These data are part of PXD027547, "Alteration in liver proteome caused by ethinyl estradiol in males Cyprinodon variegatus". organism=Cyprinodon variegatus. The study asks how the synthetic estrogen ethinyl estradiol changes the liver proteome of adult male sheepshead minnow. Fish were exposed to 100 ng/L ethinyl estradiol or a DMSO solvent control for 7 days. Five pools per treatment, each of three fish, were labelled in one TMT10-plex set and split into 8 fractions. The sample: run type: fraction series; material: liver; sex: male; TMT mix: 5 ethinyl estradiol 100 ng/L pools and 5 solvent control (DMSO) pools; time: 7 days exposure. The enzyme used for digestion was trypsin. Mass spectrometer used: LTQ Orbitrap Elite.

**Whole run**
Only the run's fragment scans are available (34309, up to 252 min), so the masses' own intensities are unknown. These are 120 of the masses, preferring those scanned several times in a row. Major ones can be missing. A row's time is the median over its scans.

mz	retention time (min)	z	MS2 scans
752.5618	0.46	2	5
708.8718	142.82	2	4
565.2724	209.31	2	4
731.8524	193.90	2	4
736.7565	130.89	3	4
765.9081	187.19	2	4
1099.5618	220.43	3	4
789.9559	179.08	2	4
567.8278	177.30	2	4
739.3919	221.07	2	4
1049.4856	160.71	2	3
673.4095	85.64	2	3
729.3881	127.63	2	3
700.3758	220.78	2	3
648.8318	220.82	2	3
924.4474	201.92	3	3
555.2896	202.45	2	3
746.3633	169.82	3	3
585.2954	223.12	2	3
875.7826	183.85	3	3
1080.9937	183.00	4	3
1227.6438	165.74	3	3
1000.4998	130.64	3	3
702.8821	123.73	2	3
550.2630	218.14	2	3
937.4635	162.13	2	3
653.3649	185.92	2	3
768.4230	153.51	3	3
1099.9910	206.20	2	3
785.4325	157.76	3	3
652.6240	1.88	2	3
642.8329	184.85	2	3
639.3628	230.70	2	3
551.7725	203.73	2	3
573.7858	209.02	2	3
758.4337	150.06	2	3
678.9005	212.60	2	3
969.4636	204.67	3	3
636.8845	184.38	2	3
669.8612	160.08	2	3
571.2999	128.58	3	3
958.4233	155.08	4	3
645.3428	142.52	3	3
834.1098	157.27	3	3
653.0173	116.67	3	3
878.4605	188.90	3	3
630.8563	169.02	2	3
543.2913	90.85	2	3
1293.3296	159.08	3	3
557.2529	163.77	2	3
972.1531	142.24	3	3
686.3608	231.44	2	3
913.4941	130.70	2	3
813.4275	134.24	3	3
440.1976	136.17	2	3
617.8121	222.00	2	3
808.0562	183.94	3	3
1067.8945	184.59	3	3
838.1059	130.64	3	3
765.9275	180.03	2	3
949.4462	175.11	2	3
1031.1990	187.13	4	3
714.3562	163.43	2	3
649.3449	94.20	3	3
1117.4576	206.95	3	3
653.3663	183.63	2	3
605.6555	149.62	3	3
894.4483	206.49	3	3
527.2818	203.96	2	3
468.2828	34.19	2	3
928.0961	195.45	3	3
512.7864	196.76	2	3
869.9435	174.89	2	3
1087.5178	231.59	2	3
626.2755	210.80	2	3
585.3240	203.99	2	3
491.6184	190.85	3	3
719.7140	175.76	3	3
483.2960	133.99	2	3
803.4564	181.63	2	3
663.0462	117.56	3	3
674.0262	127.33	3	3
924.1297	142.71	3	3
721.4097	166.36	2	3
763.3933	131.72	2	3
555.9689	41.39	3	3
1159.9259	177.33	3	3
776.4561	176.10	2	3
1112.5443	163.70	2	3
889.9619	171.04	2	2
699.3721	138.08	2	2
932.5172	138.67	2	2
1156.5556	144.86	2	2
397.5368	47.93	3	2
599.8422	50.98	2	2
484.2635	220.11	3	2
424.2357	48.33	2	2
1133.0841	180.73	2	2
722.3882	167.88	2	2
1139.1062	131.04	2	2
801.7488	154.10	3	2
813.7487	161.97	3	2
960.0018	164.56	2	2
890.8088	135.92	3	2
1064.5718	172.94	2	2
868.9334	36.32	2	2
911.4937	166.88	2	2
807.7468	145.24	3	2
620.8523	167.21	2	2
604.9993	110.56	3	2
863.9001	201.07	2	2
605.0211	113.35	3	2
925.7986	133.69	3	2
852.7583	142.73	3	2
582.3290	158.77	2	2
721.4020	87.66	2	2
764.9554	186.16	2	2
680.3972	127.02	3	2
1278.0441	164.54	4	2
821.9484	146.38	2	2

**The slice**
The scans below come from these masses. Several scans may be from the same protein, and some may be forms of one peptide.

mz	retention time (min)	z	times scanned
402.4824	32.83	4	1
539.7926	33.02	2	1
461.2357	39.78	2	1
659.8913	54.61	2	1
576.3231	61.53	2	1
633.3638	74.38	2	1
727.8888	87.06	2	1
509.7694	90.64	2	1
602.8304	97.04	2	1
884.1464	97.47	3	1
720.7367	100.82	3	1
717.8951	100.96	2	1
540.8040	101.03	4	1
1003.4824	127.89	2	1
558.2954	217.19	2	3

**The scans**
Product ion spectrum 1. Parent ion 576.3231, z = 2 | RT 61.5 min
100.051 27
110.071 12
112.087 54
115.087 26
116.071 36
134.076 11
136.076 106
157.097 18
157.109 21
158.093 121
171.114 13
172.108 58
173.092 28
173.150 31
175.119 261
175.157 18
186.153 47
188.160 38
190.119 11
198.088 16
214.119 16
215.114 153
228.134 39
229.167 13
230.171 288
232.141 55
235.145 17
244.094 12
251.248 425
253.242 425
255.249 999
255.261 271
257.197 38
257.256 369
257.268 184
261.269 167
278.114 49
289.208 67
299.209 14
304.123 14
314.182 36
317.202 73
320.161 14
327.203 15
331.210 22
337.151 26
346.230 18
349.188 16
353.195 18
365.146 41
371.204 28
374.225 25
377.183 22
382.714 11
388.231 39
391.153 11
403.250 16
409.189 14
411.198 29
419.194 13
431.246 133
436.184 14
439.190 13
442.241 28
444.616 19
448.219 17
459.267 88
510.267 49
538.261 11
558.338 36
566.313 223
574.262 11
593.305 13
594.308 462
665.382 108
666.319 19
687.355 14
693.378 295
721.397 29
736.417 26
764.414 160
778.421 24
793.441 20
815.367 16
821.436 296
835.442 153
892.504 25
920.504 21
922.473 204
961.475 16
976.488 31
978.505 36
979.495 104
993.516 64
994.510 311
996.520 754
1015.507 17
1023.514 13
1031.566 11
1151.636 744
Peptide candidates:
1. [TMT6plex]-SGGYVAGVGR, almost certain
From: Regucalcin (A0A3Q2DD71)
Explained peaks: 112.087 [Imm-R-NH3], 136.076 [Imm-Y], 157.109 [y1-H2O+], 158.093 [y1-NH3+], 175.119 [y1+], 214.119 [int GVG], 215.114 [y2-NH3+], 228.134 [int VAG], 230.171 [cleaved tag], 232.141 [y2+], 278.114 [int GGY], 289.208 [a1+], 314.182 [y3-NH3+], 317.202 [b1+], 320.161 [int GYV], 327.203 [int VAGV], 331.210 [y3+], 346.230 [a2+], 371.204 [y4-NH3+], 374.225 [b2+], 377.183 [int GGYV], 388.231 [y4+], 403.250 [a3+], 431.246 [b3+], 442.241 [y5-NH3+], 459.267 [y5+], 558.338 [y6+], 566.313 [a4+], 594.308 [b4+], 665.382 [a5+], 693.378 [b5+], 721.397 [y7+], 736.417 [a6+], 764.414 [b6+], 778.421 [y8+], 793.441 [a7+], 821.436 [b7+], 835.442 [y9+], 892.504 [a8+], 920.504 [b8+], 1151.636 [precursor+]

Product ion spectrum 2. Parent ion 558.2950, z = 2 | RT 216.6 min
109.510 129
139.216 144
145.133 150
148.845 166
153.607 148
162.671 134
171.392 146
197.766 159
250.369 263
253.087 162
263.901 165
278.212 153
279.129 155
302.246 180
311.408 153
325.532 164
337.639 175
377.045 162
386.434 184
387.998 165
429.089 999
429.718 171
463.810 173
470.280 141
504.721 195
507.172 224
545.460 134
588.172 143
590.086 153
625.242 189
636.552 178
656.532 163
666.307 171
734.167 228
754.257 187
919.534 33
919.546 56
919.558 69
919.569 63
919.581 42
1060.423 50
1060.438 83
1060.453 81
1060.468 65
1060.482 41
Peptide candidates: no peptide assigned

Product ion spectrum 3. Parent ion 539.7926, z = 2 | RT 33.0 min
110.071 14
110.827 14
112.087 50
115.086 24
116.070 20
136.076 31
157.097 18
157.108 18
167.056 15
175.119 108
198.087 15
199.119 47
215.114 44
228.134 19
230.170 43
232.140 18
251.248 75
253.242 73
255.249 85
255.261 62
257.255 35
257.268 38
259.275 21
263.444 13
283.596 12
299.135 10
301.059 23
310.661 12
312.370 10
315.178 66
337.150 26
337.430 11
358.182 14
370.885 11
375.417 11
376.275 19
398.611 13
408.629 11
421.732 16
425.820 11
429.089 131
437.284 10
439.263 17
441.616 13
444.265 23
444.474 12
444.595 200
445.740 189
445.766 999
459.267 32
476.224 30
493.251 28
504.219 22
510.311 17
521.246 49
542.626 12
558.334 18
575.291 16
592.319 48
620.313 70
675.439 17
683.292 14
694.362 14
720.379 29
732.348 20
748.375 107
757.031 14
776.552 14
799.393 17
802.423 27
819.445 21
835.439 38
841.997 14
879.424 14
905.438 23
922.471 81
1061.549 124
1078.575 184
Compared with scan 1, the neutral mass is about 73.06 Da lighter. Recurring here: that scan's y1+, y2+, y5+, y6+ and y9+. Shifted by that mass: scan 1's b3+ to 358.182 (b4+ here), b4+ to 521.246 (b5+ here), b5+ to 620.313 (b6+ here), b7+ to 748.375 (b8+ here).
Peptide candidates:
1. RSGGYVAGVGR, almost certain
From: Regucalcin (A0A3Q2DD71)
Explained peaks: 112.087 [Imm-R-NH3], 136.076 [Imm-Y], 157.108 [y1-H2O+], 175.119 [y1+], 215.114 [y2-NH3+], 232.140 [y2+], 310.661 [b6++], 358.182 [b4+], 459.267 [y5+], 493.251 [a5+], 504.219 [b5-NH3+], 521.246 [b5+], 558.334 [y6+], 592.319 [a6+], 620.313 [b6+], 720.379 [a8+], 748.375 [b8+], 835.439 [y9+], 905.438 [y10-NH3+], 922.471 [y10+], 1078.575 [precursor+]

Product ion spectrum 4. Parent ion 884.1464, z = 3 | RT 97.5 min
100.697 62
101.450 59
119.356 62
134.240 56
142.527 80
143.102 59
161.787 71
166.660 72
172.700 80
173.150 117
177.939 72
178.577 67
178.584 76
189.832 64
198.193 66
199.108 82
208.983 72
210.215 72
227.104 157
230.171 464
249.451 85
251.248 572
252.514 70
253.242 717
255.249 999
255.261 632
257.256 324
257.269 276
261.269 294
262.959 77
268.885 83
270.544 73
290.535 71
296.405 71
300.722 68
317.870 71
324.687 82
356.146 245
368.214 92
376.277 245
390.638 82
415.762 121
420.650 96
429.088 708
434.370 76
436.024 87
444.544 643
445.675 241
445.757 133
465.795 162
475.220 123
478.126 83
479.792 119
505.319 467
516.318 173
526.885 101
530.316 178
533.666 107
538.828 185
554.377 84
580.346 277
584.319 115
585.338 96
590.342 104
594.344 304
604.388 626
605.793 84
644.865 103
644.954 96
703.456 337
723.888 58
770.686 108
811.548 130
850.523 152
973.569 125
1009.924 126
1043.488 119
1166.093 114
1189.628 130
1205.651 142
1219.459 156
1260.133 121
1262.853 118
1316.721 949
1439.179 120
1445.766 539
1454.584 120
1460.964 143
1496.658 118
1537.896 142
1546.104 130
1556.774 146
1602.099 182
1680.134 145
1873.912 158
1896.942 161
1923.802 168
Peptide candidates:
1. [TMT6plex]-K[TMT6plex]ENQTQEEPEEFVVEK[TMT6plex], almost certain
From: Heterochromatin protein 1 (A0A3Q2DZC7)
Explained peaks: 230.171 [cleaved tag], 356.146 [int EEP], 376.277 [y1+], 415.762 [b3++], 479.792 [b4++], 505.319 [y2+], 530.316 [b5++], 585.338 [b6-H2O++], 594.344 [b6++], 604.388 [y3+], 703.456 [y4+], 850.523 [y5+], 1205.651 [y8+], 1316.721 [b7+], 1445.766 [b8+]

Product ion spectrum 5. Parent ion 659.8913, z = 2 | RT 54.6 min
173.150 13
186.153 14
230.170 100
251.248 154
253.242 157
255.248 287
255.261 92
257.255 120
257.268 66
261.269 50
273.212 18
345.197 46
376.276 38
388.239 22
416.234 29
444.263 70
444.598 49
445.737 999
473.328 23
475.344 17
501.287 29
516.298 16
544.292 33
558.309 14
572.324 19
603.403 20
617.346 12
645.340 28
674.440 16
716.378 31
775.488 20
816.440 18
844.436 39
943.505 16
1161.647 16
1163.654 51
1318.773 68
Peptide candidates:
1. [TMT6plex]-DAQTAQVK[TMT6plex], highly likely
From: Regucalcin (A0A3Q2DD71)
Explained peaks: 230.170 [cleaved tag], 345.197 [b1+], 376.276 [y1+], 388.239 [a2+], 416.234 [b2+], 475.344 [y2+], 516.298 [a3+], 544.292 [b3+], 603.403 [y3+], 617.346 [a4+], 645.340 [b4+], 674.440 [y4+], 716.378 [b5+], 775.488 [y5+], 816.440 [a6+], 844.436 [b6+], 943.505 [b7+], 1318.773 [precursor+]

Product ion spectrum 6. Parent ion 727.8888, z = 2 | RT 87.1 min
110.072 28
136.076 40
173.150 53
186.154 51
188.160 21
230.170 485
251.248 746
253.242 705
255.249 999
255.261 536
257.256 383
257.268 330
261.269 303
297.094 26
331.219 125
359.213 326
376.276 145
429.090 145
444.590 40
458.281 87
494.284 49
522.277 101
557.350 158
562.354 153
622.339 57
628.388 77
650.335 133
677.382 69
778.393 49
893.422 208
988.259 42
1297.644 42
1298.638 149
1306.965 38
Peptide candidates:
1. [TMT6plex]-EYQQDWK[TMT6plex], almost certain
From: glutaminase (A0A3Q2D8C4)
Explained peaks: 136.076 [Imm-Y], 230.170 [cleaved tag], 331.219 [a1+], 359.213 [b1+], 376.276 [y1+], 494.284 [a2+], 522.277 [b2+], 562.354 [y2+], 622.339 [a3+], 650.335 [b3+], 677.382 [y3+], 778.393 [b4+], 893.422 [b5+]

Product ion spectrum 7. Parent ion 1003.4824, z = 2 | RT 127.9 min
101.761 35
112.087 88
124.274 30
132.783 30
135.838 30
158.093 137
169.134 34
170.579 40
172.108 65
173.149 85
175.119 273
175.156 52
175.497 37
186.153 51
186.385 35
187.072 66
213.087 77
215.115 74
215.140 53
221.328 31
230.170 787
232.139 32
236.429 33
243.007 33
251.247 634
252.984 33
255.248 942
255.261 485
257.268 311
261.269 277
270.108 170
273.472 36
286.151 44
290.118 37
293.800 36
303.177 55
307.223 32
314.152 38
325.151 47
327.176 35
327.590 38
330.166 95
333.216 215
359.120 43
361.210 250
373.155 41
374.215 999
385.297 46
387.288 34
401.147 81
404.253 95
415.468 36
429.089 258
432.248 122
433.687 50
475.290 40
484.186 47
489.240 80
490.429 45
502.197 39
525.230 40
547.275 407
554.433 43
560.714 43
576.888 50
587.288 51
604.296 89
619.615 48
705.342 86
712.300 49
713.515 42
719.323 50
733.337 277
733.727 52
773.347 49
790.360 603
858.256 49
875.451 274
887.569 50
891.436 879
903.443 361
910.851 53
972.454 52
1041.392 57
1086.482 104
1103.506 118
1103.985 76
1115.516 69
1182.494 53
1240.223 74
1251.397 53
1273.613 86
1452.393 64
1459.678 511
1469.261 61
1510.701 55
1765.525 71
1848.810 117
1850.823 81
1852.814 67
Peptide candidates:
1. [TMT6plex]-MADGEGLPDGMTLDAAGR, almost certain
From: Regucalcin (A0A3Q2DD71)
Explained peaks: 112.087 [Imm-R-NH3], 158.093 [y1-NH3+], 175.119 [y1+], 187.072 [int AD], 213.087 [int PD], 215.115 [y2-NH3+], 215.140 [int TL], 230.170 [cleaved tag], 232.139 [y2+], 270.108 [int PDG], 286.151 [y3-NH3+], 290.118 [int GMT], 303.177 [y3+], 330.166 [int TLD], 333.216 [a1+], 359.120 [int DGEG], 361.210 [b1+], 374.215 [y4+], 401.147 [int PDGM], 404.253 [a2+], 432.248 [b2+], 489.240 [y5+], 502.197 [int PDGMT], 547.275 [b3+], 604.296 [b4+], 705.342 [a5+], 733.337 [b5+], 790.360 [b6+], 875.451 [a7+], 891.436 [y9+], 903.443 [b7+], 1086.482 [y11-NH3+], 1103.506 [y11+], 1115.516 [b9+], 1273.613 [y13+], 1459.678 [y15+]

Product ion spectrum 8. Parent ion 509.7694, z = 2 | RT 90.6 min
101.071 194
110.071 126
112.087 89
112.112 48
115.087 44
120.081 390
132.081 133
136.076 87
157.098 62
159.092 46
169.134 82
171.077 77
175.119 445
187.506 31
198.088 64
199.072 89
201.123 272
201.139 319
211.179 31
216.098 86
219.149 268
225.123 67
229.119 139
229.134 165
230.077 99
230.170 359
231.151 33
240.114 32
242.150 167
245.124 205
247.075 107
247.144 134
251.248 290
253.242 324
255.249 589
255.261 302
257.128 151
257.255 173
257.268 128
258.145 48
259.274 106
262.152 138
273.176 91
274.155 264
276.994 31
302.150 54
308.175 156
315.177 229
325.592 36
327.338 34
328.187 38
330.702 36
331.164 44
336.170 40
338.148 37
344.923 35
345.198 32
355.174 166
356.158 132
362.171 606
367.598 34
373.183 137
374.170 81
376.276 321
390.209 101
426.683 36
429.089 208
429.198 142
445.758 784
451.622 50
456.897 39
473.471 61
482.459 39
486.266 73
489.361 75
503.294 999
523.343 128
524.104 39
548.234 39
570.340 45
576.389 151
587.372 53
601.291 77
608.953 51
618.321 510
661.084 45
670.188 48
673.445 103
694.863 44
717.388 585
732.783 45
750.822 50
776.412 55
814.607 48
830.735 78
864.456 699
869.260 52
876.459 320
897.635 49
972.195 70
Peptide candidates: unidentified

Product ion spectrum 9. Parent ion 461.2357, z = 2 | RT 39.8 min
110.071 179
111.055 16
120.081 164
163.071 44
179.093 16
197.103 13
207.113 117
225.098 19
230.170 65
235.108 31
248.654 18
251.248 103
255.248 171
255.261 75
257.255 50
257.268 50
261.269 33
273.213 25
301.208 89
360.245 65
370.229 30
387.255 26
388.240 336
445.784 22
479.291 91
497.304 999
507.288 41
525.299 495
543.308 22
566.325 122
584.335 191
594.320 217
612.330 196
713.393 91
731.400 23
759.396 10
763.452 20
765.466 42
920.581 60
Peptide candidates:
1. [TMT6plex]-ASHSFSG, highly likely
From: Regucalcin (A0A3Q2DD71)
Explained peaks: 110.071 [Imm-H], 120.081 [Imm-F], 163.071 [y2+], 197.103 [int SH-CO], 207.113 [int SF-CO], 225.098 [int SH], 230.170 [cleaved tag], 235.108 [int SF], 273.213 [a1+], 301.208 [b1+], 360.245 [a2+], 370.229 [b2-H2O+], 388.240 [b2+], 497.304 [a3+], 507.288 [b3-H2O+], 525.299 [b3+], 584.335 [a4+], 594.320 [b4-H2O+], 612.330 [b4+], 731.400 [a5+], 759.396 [b5+]

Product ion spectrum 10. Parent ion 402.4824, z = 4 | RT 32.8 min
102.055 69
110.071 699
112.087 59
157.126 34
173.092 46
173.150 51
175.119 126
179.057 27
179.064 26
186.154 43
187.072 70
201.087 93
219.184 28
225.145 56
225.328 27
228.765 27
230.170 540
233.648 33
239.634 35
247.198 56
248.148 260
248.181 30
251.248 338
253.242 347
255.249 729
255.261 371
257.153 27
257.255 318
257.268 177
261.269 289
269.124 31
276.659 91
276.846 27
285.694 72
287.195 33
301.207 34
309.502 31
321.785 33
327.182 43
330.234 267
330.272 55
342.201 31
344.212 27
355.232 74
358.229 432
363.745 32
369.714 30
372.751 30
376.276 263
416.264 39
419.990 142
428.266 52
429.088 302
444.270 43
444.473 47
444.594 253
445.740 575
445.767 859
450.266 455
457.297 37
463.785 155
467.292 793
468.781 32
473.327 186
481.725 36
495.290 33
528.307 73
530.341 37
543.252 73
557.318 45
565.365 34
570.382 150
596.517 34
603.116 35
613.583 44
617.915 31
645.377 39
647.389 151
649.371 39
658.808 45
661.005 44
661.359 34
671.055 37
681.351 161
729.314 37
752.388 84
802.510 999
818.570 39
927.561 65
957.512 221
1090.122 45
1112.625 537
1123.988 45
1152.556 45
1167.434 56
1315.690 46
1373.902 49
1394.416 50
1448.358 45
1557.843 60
Peptide candidates:
1. [TMT6plex]-QHGEAERPPK[TMT6plex], almost certain
From: glutaminase (A0A3Q2D8C4)
Explained peaks: 102.055 [Imm-E], 110.071 [Imm-H], 112.087 [Imm-R-NH3], 230.170 [cleaved tag], 239.634 [b2-NH3++], 248.148 [b2++], 276.659 [b3++], 285.694 [y3++], 330.234 [a1+], 355.232 [y4-NH3++], 358.229 [b1+], 363.745 [y4++], 376.276 [y1+], 428.266 [y5++], 463.785 [y6++], 467.292 [a2+], 473.327 [y2+], 495.290 [b2+], 528.307 [y7++], 570.382 [y3+], 681.351 [b4+], 752.388 [b5+], 1112.625 [y8+]

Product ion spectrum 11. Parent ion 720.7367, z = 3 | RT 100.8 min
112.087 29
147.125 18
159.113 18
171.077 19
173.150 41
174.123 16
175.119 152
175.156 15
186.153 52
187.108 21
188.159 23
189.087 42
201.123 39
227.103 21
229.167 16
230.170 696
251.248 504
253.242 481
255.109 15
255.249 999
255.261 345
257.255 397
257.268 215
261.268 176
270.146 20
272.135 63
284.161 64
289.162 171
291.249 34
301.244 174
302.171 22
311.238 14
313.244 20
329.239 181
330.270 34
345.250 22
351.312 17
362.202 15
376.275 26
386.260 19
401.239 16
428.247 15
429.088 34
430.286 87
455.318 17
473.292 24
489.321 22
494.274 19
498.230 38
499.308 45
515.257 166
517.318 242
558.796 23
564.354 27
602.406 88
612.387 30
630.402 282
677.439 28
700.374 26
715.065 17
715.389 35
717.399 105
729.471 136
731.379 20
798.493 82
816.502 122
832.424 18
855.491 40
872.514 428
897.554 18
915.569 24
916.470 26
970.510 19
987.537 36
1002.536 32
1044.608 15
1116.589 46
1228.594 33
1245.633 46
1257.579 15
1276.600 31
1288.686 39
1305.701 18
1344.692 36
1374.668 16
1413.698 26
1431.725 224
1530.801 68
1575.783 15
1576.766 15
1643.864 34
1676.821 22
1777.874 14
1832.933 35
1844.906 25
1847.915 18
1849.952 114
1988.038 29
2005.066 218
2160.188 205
Peptide candidates:
1. [TMT6plex]-VTSLVSVEEDK[TMT6plex]PENR, almost certain
From: Regucalcin (A0A3Q2DD71)
Explained peaks: 112.087 [Imm-R-NH3], 175.119 [y1+], 230.170 [cleaved tag], 272.135 [y2-NH3+], 284.161 [int TSL-H2O], 289.162 [y2+], 301.244 [a1+], 302.171 [int TSL], 329.239 [b1+], 401.239 [int TSLV], 428.247 [y5-NH3++], 430.286 [b2+], 489.321 [a3+], 494.274 [y6++], 498.230 [y4-NH3+], 499.308 [b3-H2O+], 515.257 [y4+], 517.318 [b3+], 558.796 [y7++], 602.406 [a4+], 612.387 [b4-H2O+], 630.402 [b4+], 715.065 [precursor-NH3+++], 729.471 [b5+], 731.379 [int EEDK[TMT6plex]], 798.493 [b6-H2O+], 816.502 [b6+], 855.491 [y5-NH3+], 872.514 [y5+], 897.554 [b7-H2O+], 915.569 [b7+], 970.510 [y6-NH3+], 987.537 [y6+], 1044.608 [b8+], 1116.589 [y7+], 1228.594 [y8-NH3+], 1245.633 [y8+], 1288.686 [b10+], 1344.692 [y9+], 1431.725 [y10+], 1530.801 [y11+], 2160.188 [precursor+]

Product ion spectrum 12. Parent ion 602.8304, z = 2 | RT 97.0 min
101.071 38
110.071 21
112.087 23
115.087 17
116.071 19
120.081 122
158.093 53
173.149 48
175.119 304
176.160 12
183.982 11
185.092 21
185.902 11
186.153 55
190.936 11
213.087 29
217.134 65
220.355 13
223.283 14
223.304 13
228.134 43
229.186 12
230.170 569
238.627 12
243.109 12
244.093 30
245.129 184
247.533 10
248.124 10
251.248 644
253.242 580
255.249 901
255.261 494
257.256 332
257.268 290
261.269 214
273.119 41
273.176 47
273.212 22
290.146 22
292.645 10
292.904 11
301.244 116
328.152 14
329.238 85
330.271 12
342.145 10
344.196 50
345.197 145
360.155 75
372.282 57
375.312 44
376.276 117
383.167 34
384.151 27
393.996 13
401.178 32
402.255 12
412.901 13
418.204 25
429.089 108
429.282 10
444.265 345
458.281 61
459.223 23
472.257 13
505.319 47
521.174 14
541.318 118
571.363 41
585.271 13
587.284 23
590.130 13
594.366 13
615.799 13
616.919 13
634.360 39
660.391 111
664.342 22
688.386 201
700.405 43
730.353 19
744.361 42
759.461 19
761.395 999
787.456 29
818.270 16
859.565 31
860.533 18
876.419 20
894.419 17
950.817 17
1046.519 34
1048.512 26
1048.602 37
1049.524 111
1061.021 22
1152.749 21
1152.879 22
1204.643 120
Peptide candidates:
1. [TMT6plex]-VDPFVQDR, almost certain
From: glutaminase (A0A3Q2D8C4)
Explained peaks: 101.071 [Imm-Q], 112.087 [Imm-R-NH3], 120.081 [Imm-F], 158.093 [y1-NH3+], 175.119 [y1+], 230.170 [cleaved tag], 273.119 [y2-NH3+], 290.146 [y2+], 301.244 [a1+], 329.238 [b1+], 344.196 [int PFV], 360.155 [int DPF], 401.178 [y3-NH3+], 418.204 [y3+], 444.265 [b2+], 459.223 [int DPFV], 472.257 [int PFVQ], 541.318 [b3+], 587.284 [int PFVQD], 660.391 [a4+], 664.342 [y5+], 688.386 [b4+], 744.361 [y6-NH3+], 759.461 [a5+], 761.395 [y6+], 787.456 [b5+], 876.419 [y7+]

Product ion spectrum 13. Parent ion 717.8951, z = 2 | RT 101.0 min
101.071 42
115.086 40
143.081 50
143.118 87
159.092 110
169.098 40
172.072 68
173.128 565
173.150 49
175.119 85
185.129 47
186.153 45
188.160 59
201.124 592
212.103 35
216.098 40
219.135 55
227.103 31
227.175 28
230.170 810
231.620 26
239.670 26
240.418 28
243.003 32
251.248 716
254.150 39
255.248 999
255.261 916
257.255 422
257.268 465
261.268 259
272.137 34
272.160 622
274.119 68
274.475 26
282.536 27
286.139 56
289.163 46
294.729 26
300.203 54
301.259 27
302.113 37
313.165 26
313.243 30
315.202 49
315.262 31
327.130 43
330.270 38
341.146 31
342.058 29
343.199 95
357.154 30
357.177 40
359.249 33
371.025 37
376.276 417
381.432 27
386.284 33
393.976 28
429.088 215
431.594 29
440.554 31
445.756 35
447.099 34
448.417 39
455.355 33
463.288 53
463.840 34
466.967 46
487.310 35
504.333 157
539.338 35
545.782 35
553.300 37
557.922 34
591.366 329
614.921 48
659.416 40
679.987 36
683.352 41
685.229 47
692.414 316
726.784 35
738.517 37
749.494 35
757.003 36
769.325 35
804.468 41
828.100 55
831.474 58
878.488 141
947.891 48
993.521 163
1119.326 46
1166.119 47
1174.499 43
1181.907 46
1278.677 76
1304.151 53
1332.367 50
Peptide candidates:
1. SIAAVDWTSQK[TMT6plex], almost certain
From: Regucalcin (A0A3Q2DD71)
Explained peaks: 101.071 [Imm-Q], 159.092 [Imm-W], 173.128 [a2+], 201.124 [b2+], 230.170 [cleaved tag], 254.150 [b3-H2O+], 272.160 [b3+], 286.139 [int AVD], 315.202 [a4+], 343.199 [b4+], 357.177 [int AAVD], 359.249 [y1-NH3+], 376.276 [y1+], 487.310 [y2-NH3+], 504.333 [y2+], 591.366 [y3+], 692.414 [y4+], 878.488 [y5+], 993.521 [y6+]

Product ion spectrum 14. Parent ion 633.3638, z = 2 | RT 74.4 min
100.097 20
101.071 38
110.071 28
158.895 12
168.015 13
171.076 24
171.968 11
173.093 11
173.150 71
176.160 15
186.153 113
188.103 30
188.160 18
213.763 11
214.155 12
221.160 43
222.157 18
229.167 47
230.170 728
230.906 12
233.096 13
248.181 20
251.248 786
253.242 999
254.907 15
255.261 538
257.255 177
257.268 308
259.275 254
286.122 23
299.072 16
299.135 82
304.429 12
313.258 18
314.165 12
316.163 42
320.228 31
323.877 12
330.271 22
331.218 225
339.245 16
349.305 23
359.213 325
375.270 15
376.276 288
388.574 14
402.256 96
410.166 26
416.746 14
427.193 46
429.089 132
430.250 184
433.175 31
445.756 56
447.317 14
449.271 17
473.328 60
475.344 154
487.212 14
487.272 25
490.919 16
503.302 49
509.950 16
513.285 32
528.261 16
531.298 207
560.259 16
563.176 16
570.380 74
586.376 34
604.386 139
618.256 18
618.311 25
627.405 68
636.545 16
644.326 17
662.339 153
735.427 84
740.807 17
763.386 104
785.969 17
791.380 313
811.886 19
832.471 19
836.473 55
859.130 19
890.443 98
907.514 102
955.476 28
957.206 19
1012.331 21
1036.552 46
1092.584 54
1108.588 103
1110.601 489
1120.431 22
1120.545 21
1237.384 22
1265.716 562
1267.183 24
Peptide candidates:
1. [TMT6plex]-EATMEVK[TMT6plex], almost certain
From: Inter-alpha-trypsin inhibitor heavy chain C-terminal domain-containing protein (A0A3Q2EF91)
Explained peaks: 230.170 [cleaved tag], 331.218 [a1+], 359.213 [b1+], 376.276 [y1+], 402.256 [a2+], 430.250 [b2+], 433.175 [int ATME], 475.344 [y2+], 503.302 [a3+], 513.285 [b3-H2O+], 531.298 [b3+], 586.376 [y3-H2O+], 604.386 [y3+], 644.326 [b4-H2O+], 662.339 [b4+], 735.427 [y4+], 763.386 [a5+], 791.380 [b5+], 836.473 [y5+], 890.443 [b6+], 907.514 [y6+], 1265.716 [precursor+]

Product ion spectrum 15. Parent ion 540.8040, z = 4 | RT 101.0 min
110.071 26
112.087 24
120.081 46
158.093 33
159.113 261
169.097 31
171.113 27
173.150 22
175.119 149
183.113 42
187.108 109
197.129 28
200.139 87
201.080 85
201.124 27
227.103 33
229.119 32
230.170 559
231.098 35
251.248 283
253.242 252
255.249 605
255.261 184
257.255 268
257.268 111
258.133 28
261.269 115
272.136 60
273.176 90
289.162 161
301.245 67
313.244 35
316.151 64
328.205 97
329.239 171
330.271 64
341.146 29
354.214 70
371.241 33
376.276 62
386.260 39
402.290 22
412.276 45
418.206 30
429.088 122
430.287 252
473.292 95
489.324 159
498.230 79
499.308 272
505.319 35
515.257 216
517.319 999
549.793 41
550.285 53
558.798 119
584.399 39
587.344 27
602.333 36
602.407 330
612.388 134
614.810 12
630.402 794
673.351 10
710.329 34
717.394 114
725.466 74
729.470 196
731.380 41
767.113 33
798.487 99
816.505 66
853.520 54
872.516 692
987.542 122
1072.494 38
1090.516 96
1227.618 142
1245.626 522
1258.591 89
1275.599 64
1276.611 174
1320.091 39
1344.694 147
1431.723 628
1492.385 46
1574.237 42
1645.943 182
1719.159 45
Same neutral mass as scan 11, in a different charge state and at about the same time. Recurring here: that scan's y2+, y4+, y5+, y6+, y7++, y8+, y9+ and y10+.
Peptide candidates:
1. [TMT6plex]-VTSLVSVEEDK[TMT6plex]PENR, almost certain
From: Regucalcin (A0A3Q2DD71)
Explained peaks: 112.087 [Imm-R-NH3], 158.093 [y1-NH3+], 159.113 [int VS-CO], 169.097 [int VS-H2O], 175.119 [y1+], 183.113 [int SL-H2O], 187.108 [int VS], 201.124 [int SL], 227.103 [int PE], 229.119 [int VE], 230.170 [cleaved tag], 258.133 [y4++], 272.136 [y2-NH3+], 289.162 [y2+], 301.245 [a1+], 316.151 [int SVE], 329.239 [b1+], 341.146 [int PEN], 402.290 [a2+], 412.276 [b2-H2O+], 418.206 [y3+], 430.287 [b2+], 473.292 [int DK[TMT6plex]], 489.324 [a3+], 498.230 [y4-NH3+], 499.308 [b3-H2O+], 515.257 [y4+], 517.319 [b3+], 549.793 [y7-H2O++], 550.285 [y7-NH3++], 558.798 [y7++], 602.333 [int EDK[TMT6plex]], 602.407 [a4+], 612.388 [b4-H2O+], 614.810 [y8-NH3++], 630.402 [b4+], 729.470 [b5+], 731.380 [int EEDK[TMT6plex]], 798.487 [b6-H2O+], 816.505 [b6+], 872.516 [y5+], 987.542 [y6+], 1227.618 [y8-H2O+], 1245.626 [y8+], 1344.694 [y9+], 1431.723 [y10+], 1645.943 [b11+]

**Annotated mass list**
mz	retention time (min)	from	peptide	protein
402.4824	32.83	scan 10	[TMT6plex]-QHGEAERPPK[TMT6plex]	glutaminase (A0A3Q2D8C4)
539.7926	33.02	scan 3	RSGGYVAGVGR	Regucalcin (A0A3Q2DD71)
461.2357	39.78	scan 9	[TMT6plex]-ASHSFSG	Regucalcin (A0A3Q2DD71)
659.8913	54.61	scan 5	[TMT6plex]-DAQTAQVK[TMT6plex]	Regucalcin (A0A3Q2DD71)
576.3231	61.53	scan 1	[TMT6plex]-SGGYVAGVGR	Regucalcin (A0A3Q2DD71)
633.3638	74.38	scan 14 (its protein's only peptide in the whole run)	[TMT6plex]-EATMEVK[TMT6plex]	Inter-alpha-trypsin inhibitor heavy chain C-terminal domain-containing protein (A0A3Q2EF91) (rests on one peptide)
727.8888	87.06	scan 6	[TMT6plex]-EYQQDWK[TMT6plex]	glutaminase (A0A3Q2D8C4)
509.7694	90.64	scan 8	unknown	-
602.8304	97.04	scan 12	[TMT6plex]-VDPFVQDR	glutaminase (A0A3Q2D8C4)
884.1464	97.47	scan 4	[TMT6plex]-K[TMT6plex]ENQTQEEPEEFVVEK[TMT6plex]	Heterochromatin protein 1 (A0A3Q2DZC7)
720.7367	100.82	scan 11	[TMT6plex]-VTSLVSVEEDK[TMT6plex]PENR	Regucalcin (A0A3Q2DD71)
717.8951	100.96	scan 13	SIAAVDWTSQK[TMT6plex]	Regucalcin (A0A3Q2DD71)
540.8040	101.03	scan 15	[TMT6plex]-VTSLVSVEEDK[TMT6plex]PENR	Regucalcin (A0A3Q2DD71)
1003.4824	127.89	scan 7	[TMT6plex]-MADGEGLPDGMTLDAAGR	Regucalcin (A0A3Q2DD71)
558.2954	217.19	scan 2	unknown	-

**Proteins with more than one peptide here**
- Scans 1, 3, 5, 7, 9, 11, 13 and 15: 7 peptides of Regucalcin (A0A3Q2DD71). These scans cover residues 66-102, 122-129, 195-212 and 292-298 of its 298 residues.
- Scans 6, 10 and 12: 3 peptides of glutaminase (A0A3Q2D8C4). These scans cover residues 525-532, 555-561 and 566-575 of its 583 residues.